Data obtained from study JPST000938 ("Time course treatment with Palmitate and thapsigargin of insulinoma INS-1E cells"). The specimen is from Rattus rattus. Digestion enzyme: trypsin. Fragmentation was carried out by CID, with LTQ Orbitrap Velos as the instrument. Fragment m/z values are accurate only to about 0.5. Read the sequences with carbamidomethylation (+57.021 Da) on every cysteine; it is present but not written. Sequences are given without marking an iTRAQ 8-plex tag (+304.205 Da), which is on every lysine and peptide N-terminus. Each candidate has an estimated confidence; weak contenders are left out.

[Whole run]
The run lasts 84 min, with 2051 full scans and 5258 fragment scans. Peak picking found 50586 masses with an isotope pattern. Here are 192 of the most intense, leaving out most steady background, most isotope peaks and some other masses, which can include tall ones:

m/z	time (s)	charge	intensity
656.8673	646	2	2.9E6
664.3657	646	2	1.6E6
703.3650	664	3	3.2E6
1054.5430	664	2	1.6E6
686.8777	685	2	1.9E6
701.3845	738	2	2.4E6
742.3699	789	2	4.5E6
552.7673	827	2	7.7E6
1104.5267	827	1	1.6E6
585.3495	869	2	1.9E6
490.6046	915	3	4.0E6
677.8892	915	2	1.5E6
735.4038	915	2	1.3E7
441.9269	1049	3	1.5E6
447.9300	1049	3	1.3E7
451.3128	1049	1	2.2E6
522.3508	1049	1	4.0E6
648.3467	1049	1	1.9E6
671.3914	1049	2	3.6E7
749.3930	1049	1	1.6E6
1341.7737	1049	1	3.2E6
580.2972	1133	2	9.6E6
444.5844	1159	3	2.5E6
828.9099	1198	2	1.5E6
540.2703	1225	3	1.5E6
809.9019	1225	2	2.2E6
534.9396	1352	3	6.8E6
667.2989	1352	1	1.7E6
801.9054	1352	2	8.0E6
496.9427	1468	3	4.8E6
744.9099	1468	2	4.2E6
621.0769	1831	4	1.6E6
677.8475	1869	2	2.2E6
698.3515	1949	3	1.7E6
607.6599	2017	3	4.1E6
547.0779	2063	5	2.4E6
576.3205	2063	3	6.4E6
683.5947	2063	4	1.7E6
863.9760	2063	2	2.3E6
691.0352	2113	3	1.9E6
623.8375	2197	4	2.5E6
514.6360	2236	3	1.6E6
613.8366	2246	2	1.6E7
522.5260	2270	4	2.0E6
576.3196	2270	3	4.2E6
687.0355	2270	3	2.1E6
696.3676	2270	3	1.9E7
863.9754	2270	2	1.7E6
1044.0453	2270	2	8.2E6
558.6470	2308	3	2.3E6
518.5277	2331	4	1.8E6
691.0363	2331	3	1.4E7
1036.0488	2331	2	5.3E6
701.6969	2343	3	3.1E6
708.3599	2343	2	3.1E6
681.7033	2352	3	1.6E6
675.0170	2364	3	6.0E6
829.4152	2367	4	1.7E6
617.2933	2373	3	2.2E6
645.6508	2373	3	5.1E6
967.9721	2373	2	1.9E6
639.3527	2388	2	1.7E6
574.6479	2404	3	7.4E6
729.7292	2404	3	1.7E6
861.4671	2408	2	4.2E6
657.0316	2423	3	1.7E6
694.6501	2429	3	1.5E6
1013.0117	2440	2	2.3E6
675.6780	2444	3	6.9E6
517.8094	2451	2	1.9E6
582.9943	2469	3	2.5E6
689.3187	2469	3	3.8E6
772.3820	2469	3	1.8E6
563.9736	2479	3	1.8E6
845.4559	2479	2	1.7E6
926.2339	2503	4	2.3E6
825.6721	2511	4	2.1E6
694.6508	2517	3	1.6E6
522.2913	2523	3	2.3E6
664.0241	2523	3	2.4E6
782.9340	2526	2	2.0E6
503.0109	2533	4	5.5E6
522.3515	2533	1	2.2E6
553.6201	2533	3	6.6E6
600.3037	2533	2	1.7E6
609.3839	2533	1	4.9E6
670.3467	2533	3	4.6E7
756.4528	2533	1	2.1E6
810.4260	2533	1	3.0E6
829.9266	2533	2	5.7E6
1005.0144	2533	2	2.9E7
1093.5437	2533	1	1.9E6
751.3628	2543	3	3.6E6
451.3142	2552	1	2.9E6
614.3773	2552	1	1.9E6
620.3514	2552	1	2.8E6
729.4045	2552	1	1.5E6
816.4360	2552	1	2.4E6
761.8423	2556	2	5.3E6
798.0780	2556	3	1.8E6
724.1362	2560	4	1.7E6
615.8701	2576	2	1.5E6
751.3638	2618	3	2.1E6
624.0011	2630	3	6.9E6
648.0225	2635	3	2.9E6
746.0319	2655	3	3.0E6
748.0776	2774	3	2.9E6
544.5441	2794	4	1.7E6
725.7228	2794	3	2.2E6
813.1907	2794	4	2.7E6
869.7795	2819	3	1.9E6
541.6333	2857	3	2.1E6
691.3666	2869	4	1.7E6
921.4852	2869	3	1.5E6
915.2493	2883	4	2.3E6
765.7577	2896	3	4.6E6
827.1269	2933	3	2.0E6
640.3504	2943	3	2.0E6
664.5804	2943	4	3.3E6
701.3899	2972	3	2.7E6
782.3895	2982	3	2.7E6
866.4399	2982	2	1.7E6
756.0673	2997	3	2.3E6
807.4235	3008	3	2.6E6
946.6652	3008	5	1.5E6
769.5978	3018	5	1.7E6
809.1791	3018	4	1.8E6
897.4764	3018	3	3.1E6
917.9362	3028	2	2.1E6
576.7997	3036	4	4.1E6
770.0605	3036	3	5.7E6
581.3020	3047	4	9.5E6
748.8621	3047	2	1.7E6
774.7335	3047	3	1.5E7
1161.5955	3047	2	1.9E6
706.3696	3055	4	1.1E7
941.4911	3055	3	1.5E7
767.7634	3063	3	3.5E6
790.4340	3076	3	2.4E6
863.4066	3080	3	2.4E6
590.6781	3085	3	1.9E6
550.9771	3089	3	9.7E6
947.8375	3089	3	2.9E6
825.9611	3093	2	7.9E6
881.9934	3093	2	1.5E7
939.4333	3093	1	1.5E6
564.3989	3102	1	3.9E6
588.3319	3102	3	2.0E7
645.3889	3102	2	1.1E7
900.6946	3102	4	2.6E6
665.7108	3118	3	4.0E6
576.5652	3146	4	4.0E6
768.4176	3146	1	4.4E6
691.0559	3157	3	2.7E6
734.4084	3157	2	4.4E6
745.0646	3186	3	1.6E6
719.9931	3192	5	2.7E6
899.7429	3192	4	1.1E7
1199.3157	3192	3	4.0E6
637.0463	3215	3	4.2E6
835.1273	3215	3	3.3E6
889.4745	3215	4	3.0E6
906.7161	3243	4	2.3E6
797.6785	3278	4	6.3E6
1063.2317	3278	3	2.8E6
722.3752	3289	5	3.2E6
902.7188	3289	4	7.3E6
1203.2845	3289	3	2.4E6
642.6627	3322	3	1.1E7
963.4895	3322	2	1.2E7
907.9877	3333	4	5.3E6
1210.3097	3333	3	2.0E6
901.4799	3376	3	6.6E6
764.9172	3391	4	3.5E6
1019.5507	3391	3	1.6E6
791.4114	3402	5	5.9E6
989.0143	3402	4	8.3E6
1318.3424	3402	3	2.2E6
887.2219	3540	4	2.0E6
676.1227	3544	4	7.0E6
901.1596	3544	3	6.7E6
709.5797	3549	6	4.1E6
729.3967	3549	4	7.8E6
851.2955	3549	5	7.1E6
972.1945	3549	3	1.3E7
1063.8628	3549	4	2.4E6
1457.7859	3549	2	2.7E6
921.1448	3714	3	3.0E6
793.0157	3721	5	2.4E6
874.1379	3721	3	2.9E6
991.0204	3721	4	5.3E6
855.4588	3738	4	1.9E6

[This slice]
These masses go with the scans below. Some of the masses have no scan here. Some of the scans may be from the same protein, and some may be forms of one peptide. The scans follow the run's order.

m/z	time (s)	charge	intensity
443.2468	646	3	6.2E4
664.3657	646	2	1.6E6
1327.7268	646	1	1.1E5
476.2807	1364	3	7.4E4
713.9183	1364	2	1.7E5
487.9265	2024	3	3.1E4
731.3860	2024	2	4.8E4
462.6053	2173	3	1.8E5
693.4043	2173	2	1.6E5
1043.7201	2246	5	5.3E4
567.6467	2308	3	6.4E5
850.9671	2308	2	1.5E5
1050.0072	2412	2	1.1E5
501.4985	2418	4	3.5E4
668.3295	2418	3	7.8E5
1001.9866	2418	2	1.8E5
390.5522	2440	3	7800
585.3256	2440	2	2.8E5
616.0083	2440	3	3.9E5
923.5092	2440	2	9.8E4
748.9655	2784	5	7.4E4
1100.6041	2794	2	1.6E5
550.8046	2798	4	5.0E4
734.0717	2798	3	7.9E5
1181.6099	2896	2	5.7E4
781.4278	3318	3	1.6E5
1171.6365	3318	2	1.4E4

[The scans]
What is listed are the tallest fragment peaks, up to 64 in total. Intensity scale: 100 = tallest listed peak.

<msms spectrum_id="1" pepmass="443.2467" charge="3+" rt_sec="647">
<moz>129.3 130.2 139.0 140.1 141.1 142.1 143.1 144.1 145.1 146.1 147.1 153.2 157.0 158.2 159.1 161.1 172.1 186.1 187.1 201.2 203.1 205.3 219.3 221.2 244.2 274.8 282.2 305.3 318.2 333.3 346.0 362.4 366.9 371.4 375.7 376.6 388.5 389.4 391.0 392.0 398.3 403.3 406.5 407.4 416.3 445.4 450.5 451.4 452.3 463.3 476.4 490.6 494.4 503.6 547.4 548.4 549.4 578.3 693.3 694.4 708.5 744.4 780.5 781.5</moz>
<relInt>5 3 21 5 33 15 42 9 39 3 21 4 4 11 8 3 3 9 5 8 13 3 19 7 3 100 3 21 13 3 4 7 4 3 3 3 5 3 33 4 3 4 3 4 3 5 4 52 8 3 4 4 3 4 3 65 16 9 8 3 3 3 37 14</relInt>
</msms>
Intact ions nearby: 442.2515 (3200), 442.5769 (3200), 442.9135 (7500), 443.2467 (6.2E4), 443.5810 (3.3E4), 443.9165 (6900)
Potential peptides: {"GTDDSPK": "99%"}
Protein: Transcription elongation factor A like 3 (Tceal6, M0RBL8, Rattus norvegicus)
Explained peaks: 451.4 y1, 548.4 y2, 274.8 y2^2+, 318.2 y3^2+, 362.4 b1, 463.3 b2, 578.3 b3, 693.3 b4, 780.5 b5, 391.0 b5^2+, 452.3 y1 iso1, 549.4 y2 iso1, 694.4 b4 iso1, 781.5 b5 iso1

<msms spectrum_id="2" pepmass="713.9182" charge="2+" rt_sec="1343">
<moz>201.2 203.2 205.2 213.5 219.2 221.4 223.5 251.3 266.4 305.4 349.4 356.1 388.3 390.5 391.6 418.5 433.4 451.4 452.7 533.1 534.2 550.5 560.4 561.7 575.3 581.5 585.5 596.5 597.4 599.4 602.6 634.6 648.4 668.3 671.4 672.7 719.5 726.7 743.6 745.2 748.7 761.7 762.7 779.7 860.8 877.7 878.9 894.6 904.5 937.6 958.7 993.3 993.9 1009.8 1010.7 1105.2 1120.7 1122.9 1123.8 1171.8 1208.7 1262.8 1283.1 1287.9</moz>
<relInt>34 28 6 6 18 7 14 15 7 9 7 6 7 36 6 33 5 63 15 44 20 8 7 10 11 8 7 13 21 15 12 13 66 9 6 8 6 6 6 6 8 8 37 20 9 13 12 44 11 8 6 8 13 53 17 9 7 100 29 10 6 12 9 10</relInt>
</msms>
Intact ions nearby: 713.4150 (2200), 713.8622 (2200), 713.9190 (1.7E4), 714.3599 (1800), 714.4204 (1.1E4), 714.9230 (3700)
Potential peptides: {"IDDQTVK": "95%"}
Protein: Ubiquitin carboxyl-terminal hydrolase 10 (Usp10, Q3KR59, Rattus norvegicus)
Explained peaks: 451.4 y1, 550.5 y2, 779.7 y4, 894.6 y5, 1009.8 y6, 418.5 b1, 648.4 b3, 433.4 y1-H2O, 634.6 y3-NH3, 761.7 y4-H2O, 958.7 b6-H2O, 390.5 a1, 877.7 b5 or y5-NH3, 1010.7 y6 iso1

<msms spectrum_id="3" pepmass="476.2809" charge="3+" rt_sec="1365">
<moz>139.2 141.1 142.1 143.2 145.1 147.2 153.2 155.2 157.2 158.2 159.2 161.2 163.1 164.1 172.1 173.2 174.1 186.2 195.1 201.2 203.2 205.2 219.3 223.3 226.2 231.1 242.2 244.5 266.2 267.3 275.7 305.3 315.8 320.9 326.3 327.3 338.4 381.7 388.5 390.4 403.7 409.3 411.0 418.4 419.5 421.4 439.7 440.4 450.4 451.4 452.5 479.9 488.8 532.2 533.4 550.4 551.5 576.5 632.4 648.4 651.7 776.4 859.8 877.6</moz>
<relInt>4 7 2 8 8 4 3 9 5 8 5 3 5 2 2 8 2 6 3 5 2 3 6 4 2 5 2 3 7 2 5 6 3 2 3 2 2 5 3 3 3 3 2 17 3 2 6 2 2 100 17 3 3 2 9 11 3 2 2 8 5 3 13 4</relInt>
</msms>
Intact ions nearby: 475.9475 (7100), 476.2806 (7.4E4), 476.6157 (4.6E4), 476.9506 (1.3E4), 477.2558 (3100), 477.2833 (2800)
The same neutral mass as scan 2, in a different charge state and at about the same time. Recurring here: scan 2's b1, b3, y1 and y2.
Potential peptides: {"IDDQTVK": "98%"}
Protein: Ubiquitin carboxyl-terminal hydrolase 10 (Usp10, Q3KR59, Rattus norvegicus)
Explained peaks: 451.4 y1, 550.4 y2, 418.4 b1, 533.4 b2, 648.4 b3, 776.4 b4, 488.8 b6^2+, 419.5 b1 iso1, 452.5 y1 iso1, 551.5 y2 iso1

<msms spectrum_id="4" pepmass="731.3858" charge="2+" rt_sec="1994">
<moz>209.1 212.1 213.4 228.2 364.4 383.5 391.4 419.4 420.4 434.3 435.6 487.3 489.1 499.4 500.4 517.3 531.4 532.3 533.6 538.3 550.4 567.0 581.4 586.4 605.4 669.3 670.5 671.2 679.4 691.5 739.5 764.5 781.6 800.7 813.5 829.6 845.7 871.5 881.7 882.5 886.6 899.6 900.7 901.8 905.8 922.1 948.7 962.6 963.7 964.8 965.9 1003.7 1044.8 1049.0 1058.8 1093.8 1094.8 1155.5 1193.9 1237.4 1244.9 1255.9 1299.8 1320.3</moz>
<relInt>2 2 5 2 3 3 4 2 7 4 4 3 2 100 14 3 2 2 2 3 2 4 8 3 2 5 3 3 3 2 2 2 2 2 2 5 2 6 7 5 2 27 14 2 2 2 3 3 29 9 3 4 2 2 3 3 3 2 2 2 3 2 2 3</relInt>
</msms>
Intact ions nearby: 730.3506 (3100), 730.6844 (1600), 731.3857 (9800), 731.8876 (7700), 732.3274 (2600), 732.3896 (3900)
Potential peptides: {"EM(ox)PGLDPNLR": "80%"}
Protein: S1 RNA-binding domain-containing protein 1 (Srbd1, D4A9B0, Rattus norvegicus), if the peptide is right
Explained peaks: 499.4 y4, 364.4 y6^2+, 881.7 y8, 434.3 b1, 581.4 b2, 963.7 b6, 500.4 y4 iso1, 882.5 y8 iso1, 964.8 b6 iso1

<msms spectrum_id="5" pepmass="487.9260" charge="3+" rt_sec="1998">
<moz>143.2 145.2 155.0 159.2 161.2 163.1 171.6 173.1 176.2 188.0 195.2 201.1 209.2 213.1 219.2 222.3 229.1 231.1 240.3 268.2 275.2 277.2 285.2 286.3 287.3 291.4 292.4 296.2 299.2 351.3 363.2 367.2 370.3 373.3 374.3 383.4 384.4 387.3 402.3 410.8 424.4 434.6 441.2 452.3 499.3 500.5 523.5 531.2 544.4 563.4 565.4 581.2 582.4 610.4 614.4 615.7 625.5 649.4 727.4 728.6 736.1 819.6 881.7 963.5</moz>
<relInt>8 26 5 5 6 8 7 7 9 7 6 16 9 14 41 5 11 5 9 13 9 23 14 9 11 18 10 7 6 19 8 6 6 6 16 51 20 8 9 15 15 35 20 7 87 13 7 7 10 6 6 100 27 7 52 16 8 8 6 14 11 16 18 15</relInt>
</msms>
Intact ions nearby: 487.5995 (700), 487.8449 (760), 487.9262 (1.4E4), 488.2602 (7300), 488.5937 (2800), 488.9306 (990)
Potential peptides: {"EM(ox)PGLDPNLR": "99%"}
Protein: S1 RNA-binding domain-containing protein 1 (Srbd1, D4A9B0, Rattus norvegicus)
Explained peaks: 402.3 y3, 499.3 y4, 614.4 y5, 727.4 y6, 881.7 y8, 441.2 y8^2+, 434.6 b1, 581.2 b2, 963.5 b6, 563.4 b2-H2O, 500.5 y4 iso1

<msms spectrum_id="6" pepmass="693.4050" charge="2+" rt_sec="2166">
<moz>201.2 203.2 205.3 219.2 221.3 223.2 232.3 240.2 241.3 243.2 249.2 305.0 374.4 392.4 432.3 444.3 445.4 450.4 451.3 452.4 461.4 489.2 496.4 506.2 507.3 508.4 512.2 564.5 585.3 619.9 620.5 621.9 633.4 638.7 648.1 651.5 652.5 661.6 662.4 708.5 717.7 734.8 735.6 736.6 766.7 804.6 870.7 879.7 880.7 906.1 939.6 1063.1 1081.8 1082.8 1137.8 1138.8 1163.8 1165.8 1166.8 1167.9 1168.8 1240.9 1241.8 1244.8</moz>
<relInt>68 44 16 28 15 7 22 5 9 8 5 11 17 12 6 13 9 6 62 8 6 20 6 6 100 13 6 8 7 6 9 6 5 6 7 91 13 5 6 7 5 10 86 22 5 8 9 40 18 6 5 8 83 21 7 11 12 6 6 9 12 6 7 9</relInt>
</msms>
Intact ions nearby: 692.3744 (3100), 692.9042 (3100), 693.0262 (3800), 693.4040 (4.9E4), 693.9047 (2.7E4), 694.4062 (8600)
Potential peptides: {"SDLDSLK": "99%"}
Protein: Triokinase/FMN cyclase (Tkfc, Q4KLZ6, Rattus norvegicus)
Explained peaks: 451.3 y1, 564.5 y2, 651.5 y3, 766.7 y4, 879.7 y5, 392.4 b1, 507.3 b2, 620.5 b3, 735.6 b4, 633.4 y3-H2O, 804.6 b5-H2O, 452.4 y1 iso1, 508.4 b2 iso1, 652.5 y3 iso1, 736.6 b4 iso1, 880.7 y5 iso1

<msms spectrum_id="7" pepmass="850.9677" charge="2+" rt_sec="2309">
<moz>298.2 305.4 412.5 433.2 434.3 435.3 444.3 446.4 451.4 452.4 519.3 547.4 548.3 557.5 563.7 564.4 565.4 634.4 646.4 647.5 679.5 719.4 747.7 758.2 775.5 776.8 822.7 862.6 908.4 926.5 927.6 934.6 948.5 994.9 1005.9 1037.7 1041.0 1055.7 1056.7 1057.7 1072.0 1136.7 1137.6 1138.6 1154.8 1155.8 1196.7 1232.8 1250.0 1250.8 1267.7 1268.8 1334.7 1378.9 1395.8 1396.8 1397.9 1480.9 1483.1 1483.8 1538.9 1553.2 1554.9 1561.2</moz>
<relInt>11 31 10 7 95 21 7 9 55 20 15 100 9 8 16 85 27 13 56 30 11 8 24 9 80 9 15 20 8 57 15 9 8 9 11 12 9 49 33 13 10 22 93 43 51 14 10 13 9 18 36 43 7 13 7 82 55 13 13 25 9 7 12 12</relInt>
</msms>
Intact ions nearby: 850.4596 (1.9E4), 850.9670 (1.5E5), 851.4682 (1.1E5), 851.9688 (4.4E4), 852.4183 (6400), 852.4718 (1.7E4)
Potential peptides: {"EIVESCDLK": "99%"}
Protein: Protein transport protein Sec31A (Sec31a, Q9Z2Q1, Rattus norvegicus)
Explained peaks: 451.4 y1, 564.4 y2, 679.5 y3, 926.5 y5, 1055.7 y6, 1154.8 y7, 1267.7 y8, 634.4 y8^2+, 434.3 b1, 547.4 b2, 646.4 b3, 775.5 b4, 862.6 b5, 1137.6 b7, 1136.7 y7-H2O, 519.3 a2 or y6-H2O^2+, 1250.8 b8 or y8-NH3, 435.3 b1 iso1, 452.4 y1 iso1, 548.3 b2 iso1, 565.4 y2 iso1, 647.5 b3 iso1, 927.6 y5 iso1, 1056.7 y6 iso1, 1138.6 b7 iso1, 1155.8 y7 iso1

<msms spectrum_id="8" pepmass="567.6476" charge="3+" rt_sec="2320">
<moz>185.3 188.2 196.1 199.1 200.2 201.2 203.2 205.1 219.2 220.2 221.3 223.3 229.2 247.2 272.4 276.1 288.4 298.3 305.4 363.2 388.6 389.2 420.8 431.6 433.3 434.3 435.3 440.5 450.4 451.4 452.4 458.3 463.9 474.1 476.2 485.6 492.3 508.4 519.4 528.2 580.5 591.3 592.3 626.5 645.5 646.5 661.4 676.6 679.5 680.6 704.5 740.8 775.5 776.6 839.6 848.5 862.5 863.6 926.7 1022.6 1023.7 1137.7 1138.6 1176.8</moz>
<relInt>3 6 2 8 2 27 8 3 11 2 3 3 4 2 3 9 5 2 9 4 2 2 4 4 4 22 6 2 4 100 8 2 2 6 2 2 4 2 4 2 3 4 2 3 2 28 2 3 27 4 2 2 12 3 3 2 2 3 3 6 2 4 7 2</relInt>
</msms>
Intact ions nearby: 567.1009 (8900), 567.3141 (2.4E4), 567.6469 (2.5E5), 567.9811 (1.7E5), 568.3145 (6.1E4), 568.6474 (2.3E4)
The same neutral mass as scan 7, in a different charge state and at about the same time. The peaks in common include scan 7's b1, b3, b4, b5, b7, y1, y3 and y5.
Potential peptides: {"EIVESCDLK": "99%"}
Protein: Protein transport protein Sec31A (Sec31a, Q9Z2Q1, Rattus norvegicus)
Explained peaks: 451.4 y1, 679.5 y3, 839.6 y4, 926.7 y5, 434.3 b1, 646.5 b3, 775.5 b4, 862.5 b5, 1022.6 b6, 1137.7 b7, 661.4 y3-H2O, 435.3 b1 iso1, 452.4 y1 iso1, 680.6 y3 iso1, 776.6 b4 iso1, 1023.7 b6 iso1

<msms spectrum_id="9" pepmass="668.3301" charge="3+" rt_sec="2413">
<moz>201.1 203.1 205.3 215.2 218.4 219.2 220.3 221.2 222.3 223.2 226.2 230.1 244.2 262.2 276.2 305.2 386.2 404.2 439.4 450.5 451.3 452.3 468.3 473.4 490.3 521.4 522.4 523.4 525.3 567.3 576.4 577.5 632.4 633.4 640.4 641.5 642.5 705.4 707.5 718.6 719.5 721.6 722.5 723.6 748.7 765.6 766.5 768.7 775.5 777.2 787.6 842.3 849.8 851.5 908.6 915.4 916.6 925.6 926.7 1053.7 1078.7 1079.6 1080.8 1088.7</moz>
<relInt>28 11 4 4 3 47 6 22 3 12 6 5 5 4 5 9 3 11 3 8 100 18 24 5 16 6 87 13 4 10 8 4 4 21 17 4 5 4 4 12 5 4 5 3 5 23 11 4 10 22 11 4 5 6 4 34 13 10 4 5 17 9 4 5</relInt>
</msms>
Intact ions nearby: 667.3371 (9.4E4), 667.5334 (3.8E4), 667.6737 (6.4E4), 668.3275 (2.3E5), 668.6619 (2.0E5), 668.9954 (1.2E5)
Potential peptides: {"YGDFQYCDQAK": "99%"}
Protein: E3 ubiquitin-protein ligase (Ubr2, D5MTH0, Rattus norvegicus)
Explained peaks: 451.3 y1, 522.4 y2, 765.6 y4, 925.6 y5, 1088.7 y6, 468.3 b1, 525.3 b2, 640.4 b3, 787.6 b4, 915.4 b5, 1078.7 b6, 777.2 b10^2+, 633.4 y3-NH3, 452.3 y1 iso1, 523.4 y2 iso1, 641.5 b3 iso1, 766.5 y4 iso1, 916.6 b5 iso1, 926.7 y5 iso1, 1079.6 b6 iso1

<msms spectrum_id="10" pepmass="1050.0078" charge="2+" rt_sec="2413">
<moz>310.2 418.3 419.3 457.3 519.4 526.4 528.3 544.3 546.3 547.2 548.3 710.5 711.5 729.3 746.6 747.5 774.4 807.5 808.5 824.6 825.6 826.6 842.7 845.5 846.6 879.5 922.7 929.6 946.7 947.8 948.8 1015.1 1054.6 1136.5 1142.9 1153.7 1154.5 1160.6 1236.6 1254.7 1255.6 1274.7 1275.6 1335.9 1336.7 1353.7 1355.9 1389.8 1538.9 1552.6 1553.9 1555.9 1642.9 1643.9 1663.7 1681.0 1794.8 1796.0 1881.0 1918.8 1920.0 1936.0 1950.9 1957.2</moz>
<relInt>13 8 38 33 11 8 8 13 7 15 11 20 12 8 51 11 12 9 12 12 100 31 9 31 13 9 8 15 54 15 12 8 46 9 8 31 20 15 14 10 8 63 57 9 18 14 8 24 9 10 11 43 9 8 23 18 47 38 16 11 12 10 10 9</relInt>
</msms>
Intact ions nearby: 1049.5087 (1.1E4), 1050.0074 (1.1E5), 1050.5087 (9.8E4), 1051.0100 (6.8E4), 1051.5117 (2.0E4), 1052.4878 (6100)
Potential peptides: {"NQYDNDVTVW(ox)SPQGR": "90%"}
Protein: Proteasome subunit alpha type-1 (Psma1, P18420, Rattus norvegicus)
Explained peaks: 457.3 y4, 544.3 y5, 746.6 y6, 845.5 y7, 946.7 y8, 1160.6 y10, 1274.7 y11, 1389.8 y12, 1681.0 y14, 419.3 b1, 710.5 b3, 825.6 b4, 1054.6 b6, 1153.7 b7, 1254.7 b8, 1353.7 b9, 1555.9 b10, 1642.9 b11, 526.4 y5-H2O, 729.3 y6-NH3, 929.6 y8-NH3, 807.5 b4-H2O, 808.5 b4-NH3, 1236.6 b8-H2O, 1336.7 b9-NH3, 1538.9 b10-NH3, 519.4 a2, 711.5 b3 iso1, 747.5 y6 iso1, 826.6 b4 iso1, 846.6 y7 iso1, 947.8 y8 iso1, 1154.5 b7 iso1, 1255.6 b8 iso1, 1275.6 y11 iso1, 1643.9 b11 iso1

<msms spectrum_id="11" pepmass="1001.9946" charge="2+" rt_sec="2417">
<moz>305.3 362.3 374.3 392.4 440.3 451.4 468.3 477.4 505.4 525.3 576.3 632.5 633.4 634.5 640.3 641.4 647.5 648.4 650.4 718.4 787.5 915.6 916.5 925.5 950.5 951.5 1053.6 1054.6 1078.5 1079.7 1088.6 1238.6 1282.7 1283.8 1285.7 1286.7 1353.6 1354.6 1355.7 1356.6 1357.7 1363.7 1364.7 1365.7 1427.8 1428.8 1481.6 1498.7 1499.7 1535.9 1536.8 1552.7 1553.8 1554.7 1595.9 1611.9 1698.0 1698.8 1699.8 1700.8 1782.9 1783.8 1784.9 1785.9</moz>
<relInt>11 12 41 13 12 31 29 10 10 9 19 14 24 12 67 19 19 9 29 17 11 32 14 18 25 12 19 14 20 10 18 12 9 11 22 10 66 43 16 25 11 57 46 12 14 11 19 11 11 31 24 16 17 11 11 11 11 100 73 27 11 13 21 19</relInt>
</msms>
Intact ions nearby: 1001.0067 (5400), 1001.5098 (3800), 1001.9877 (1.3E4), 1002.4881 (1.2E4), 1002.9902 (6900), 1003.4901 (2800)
Same neutral mass as scan 9, at another charge and at about the same time. Recurring here: scan 9's b2, b3, b4, b5, b6, y1, y5 and y6.
Potential peptides: {"YGDFQYCDQAK": "99%"}
Protein: E3 ubiquitin-protein ligase (Ubr2, D5MTH0, Rattus norvegicus)
Explained peaks: 451.4 y1, 650.4 y3, 925.5 y5, 1088.6 y6, 1363.7 y8, 1535.9 y10, 468.3 b1, 525.3 b2, 640.3 b3, 787.5 b4, 915.6 b5, 1078.5 b6, 1238.6 b7, 1353.6 b8, 1481.6 b9, 1552.7 b10, 505.4 y2-NH3, 632.5 y3-H2O, 633.4 y3-NH3, 440.3 a1, 634.5 y3-NH3 iso1, 641.4 b3 iso1, 916.5 b5 iso1, 1079.7 b6 iso1, 1354.6 b8 iso1, 1364.7 y8 iso1, 1536.8 y10 iso1, 1553.8 b10 iso1

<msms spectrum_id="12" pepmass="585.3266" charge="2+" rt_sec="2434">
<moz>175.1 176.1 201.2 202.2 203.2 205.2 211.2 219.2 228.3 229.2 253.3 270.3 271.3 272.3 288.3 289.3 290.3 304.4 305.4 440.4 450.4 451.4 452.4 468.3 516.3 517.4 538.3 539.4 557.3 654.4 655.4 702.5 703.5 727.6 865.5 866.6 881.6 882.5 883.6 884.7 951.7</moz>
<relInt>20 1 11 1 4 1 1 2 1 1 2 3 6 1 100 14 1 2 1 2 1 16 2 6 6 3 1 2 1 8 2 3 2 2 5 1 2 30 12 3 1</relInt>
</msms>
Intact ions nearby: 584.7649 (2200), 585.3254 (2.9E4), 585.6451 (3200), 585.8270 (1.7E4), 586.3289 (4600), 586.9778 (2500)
Potential peptides: {"YADIDIR": "95%"}
Protein: Kinase D-interacting substrate of 220 kDa (Kidins220, Q9EQG6, Rattus norvegicus)
Explained peaks: 175.1 y1, 288.3 y2, 516.3 y4, 702.5 y6, 468.3 b1, 539.4 b2, 654.4 b3, 882.5 b5, 270.3 y2-H2O, 271.3 y2-NH3, 865.5 b5-NH3, 517.4 y4 iso1, 655.4 b3 iso1, 866.6 b5-NH3 iso1, 883.6 b5 iso1

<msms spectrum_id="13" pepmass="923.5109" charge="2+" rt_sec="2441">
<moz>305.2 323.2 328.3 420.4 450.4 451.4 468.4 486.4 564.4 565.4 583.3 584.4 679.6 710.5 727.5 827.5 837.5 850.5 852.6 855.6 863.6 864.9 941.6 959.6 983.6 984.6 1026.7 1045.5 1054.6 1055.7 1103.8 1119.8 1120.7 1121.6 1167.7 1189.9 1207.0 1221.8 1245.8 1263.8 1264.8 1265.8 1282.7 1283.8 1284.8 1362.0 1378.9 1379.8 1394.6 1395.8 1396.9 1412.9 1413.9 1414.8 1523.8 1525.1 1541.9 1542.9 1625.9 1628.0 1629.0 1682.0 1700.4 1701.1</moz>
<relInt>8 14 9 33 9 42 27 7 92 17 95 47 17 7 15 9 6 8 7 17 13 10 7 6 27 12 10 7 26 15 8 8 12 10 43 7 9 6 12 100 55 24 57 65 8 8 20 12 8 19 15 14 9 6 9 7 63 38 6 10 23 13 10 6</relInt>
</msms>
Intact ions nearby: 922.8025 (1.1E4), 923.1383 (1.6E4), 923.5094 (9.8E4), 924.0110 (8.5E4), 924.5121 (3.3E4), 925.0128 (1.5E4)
Potential peptides: {"YDGSQQALDLK": "99%"}
Protein: Nuclear RNA export factor 1 (Nxf1, O88984, Rattus norvegicus)
Explained peaks: 451.4 y1, 564.4 y2, 679.6 y3, 863.6 y5, 1119.8 y7, 1207.0 y8, 1263.8 y9, 1378.9 y10, 468.4 b1, 583.3 b2, 727.5 b4, 855.6 b5, 983.6 b6, 1054.6 b7, 1167.7 b8, 1282.7 b9, 1395.8 b10, 1189.9 y8-NH3, 1245.8 y9-H2O, 710.5 b4-NH3, 837.5 b5-H2O, 827.5 a5, 1026.7 a7, 584.4 b2 iso1, 984.6 b6 iso1, 1055.7 b7 iso1, 1264.8 y9 iso1, 1379.8 y10 iso1, 1396.9 b10 iso1

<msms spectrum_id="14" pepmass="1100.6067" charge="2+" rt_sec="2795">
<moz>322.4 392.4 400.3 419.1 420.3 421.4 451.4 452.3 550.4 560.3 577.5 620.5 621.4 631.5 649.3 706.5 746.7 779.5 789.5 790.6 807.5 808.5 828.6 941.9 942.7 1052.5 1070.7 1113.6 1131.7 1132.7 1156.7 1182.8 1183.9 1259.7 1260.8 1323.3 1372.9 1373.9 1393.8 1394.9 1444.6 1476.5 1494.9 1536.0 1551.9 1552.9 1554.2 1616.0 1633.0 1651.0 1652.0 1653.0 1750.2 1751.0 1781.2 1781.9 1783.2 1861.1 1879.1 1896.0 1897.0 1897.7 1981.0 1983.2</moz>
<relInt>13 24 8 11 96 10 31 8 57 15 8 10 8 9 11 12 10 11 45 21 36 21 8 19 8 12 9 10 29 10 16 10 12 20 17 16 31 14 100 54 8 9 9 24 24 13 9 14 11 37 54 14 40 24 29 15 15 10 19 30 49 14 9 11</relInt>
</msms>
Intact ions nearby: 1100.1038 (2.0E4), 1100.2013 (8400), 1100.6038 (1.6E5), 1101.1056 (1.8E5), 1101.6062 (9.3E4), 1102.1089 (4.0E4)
Potential peptides: {"DGTAGTPNLQLYDVK": "99%"}
Protein: Eukaryotic translation initiation factor 2A (Eif2a, A0A8I6GH40, Rattus norvegicus)
Explained peaks: 451.4 y1, 828.6 y4, 941.9 y5, 1182.8 y7, 1393.8 y9, 1494.9 y10, 1551.9 y11, 1781.2 y14, 420.3 b1, 649.3 b4, 706.5 b5, 807.5 b6, 1131.7 b9, 1259.7 b10, 1372.9 b11, 1536.0 b12, 1651.0 b13, 1750.2 b14, 560.3 b3-H2O, 631.5 b4-H2O, 789.5 b6-H2O, 1113.6 b9-H2O, 1633.0 b13-H2O, 392.4 a1, 779.5 a6, 550.4 a3 or y2, 421.4 b1 iso1, 452.3 y1 iso1, 790.6 b6-H2O iso1, 808.5 b6 iso1, 942.7 y5 iso1, 1132.7 b9 iso1, 1260.8 b10 iso1, 1373.9 b11 iso1, 1394.9 y9 iso1, 1552.9 y11 iso1, 1751.0 b14 iso1

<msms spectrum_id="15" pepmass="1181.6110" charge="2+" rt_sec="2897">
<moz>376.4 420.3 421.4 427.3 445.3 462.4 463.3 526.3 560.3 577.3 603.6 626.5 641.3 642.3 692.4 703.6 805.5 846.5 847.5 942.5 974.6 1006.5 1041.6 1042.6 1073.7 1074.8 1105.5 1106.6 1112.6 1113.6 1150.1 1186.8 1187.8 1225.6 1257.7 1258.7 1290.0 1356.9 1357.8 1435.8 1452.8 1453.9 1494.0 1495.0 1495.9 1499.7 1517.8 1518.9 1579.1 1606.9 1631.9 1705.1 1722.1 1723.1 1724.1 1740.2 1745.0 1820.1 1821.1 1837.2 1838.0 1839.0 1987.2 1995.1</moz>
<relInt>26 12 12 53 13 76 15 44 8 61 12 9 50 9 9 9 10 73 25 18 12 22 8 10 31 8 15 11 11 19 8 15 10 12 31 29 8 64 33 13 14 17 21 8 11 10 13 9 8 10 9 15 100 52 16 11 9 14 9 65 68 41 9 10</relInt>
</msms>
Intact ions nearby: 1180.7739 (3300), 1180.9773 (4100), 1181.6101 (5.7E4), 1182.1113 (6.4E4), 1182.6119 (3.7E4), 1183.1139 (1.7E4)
Potential peptides: {"ALNQDQVIAVHIDN(deam)GFM(ox)R": "99%"}
Protein: GMP synthase [glutamine-hydrolyzing] (Gmps, Q4V7C6, Rattus norvegicus)
Explained peaks: 526.3 y4, 641.3 y5, 1006.5 y8, 1105.5 y9, 1631.9 y14, 1987.2 y17, 376.4 b1, 603.6 b3, 846.5 b5, 974.6 b6, 1073.7 b7, 1186.8 b8, 1257.7 b9, 1356.9 b10, 1494.0 b11, 1606.9 b12, 1722.1 b13, 1837.2 b14, 1499.7 y13-NH3, 1705.1 b13-NH3, 1820.1 b14-NH3, 1579.1 a12, 642.3 y5 iso1, 847.5 b5 iso1, 1074.8 b7 iso1, 1106.6 y9 iso1, 1187.8 b8 iso1, 1258.7 b9 iso1, 1357.8 b10 iso1, 1495.0 b11 iso1, 1723.1 b13 iso1, 1821.1 b14-NH3 iso1, 1838.0 b14 iso1

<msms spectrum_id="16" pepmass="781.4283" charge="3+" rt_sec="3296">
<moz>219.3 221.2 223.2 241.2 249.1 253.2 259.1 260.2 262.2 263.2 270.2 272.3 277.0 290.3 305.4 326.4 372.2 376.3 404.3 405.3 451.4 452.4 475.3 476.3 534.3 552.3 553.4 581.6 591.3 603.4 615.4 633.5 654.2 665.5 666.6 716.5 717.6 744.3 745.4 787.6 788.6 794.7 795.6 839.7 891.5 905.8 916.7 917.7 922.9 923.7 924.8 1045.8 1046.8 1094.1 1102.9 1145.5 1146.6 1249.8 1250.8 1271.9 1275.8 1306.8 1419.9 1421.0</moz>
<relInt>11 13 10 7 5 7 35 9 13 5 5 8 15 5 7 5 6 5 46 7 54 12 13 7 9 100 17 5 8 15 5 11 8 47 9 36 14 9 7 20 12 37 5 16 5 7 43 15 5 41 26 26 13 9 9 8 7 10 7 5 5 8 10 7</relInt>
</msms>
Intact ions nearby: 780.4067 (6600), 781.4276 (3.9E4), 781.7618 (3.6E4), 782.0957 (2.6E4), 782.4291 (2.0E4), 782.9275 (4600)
Potential peptides: {"VAGALAEEGM(ox)GLEEITK": "99%"}
Protein: Triokinase/FMN cyclase (Tkfc, Q4KLZ6, Rattus norvegicus)
Explained peaks: 451.4 y1, 552.3 y2, 277.0 y2^2+, 665.5 y3, 794.7 y4, 923.7 y5, 404.3 b1, 475.3 b2, 603.4 b4, 716.5 b5, 787.6 b6, 916.7 b7, 1045.8 b8, 1102.9 b9, 1249.8 b10, 1306.8 b11, 654.2 b11^2+, 1419.9 b12, 839.7 b14^2+, 534.3 y2-H2O, 376.3 a1, 405.3 b1 iso1, 452.4 y1 iso1, 553.4 y2 iso1, 666.6 y3 iso1, 717.6 b5 iso1, 788.6 b6 iso1, 795.6 y4 iso1, 917.7 b7 iso1, 924.8 y5 iso1, 1046.8 b8 iso1, 1250.8 b10 iso1, 1421.0 b12 iso1

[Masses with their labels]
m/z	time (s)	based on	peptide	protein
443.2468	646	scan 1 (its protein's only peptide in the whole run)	GTDDSPK	Tceal6 (rests on one peptide)
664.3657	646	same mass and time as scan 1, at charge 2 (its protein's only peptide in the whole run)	GTDDSPK	Tceal6 (rests on one peptide)
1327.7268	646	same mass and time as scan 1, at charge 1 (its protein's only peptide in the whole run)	GTDDSPK	Tceal6 (rests on one peptide)
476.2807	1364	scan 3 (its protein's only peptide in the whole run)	IDDQTVK	Usp10 (rests on one peptide)
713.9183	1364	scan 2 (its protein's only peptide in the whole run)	IDDQTVK	Usp10 (rests on one peptide)
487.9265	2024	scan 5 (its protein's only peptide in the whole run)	EM(ox)PGLDPNLR	Srbd1 (rests on one peptide)
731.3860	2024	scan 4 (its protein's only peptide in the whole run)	EM(ox)PGLDPNLR (uncertain)	Srbd1, if the peptide is right (rests on one peptide)
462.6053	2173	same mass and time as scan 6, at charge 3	SDLDSLK	Tkfc
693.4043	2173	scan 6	SDLDSLK	Tkfc
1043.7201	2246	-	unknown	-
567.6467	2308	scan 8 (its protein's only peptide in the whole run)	EIVESCDLK	Sec31a (rests on one peptide)
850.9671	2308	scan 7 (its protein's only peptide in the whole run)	EIVESCDLK	Sec31a (rests on one peptide)
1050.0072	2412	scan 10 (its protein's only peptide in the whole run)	NQYDNDVTVW(ox)SPQGR	Psma1 (rests on one peptide)
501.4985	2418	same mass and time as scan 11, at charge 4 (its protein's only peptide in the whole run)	YGDFQYCDQAK	Ubr2 (rests on one peptide)
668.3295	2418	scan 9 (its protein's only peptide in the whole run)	YGDFQYCDQAK	Ubr2 (rests on one peptide)
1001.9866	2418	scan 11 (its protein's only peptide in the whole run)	YGDFQYCDQAK	Ubr2 (rests on one peptide)
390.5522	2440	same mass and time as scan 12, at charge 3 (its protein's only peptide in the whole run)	YADIDIR	Kidins220 (rests on one peptide)
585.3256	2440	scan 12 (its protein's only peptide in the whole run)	YADIDIR	Kidins220 (rests on one peptide)
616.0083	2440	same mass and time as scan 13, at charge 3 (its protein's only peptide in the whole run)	YDGSQQALDLK	Nxf1 (rests on one peptide)
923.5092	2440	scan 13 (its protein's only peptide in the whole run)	YDGSQQALDLK	Nxf1 (rests on one peptide)
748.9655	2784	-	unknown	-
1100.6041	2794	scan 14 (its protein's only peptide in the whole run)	DGTAGTPNLQLYDVK	Eif2a (rests on one peptide)
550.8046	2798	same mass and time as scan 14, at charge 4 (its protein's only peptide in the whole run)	DGTAGTPNLQLYDVK	Eif2a (rests on one peptide)
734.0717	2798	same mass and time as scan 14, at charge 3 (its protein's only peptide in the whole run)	DGTAGTPNLQLYDVK	Eif2a (rests on one peptide)
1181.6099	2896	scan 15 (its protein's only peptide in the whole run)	ALNQDQVIAVHIDN(deam)GFM(ox)R	Gmps (rests on one peptide)
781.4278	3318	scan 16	VAGALAEEGM(ox)GLEEITK	Tkfc
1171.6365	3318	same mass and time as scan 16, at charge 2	VAGALAEEGM(ox)GLEEITK	Tkfc

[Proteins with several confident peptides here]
- Scans 6 and 16: 2 peptides of Triokinase/FMN cyclase (Tkfc, Q4KLZ6, Rattus norvegicus). These scans cover residues 40-46 and 163-179 of its 578 residues.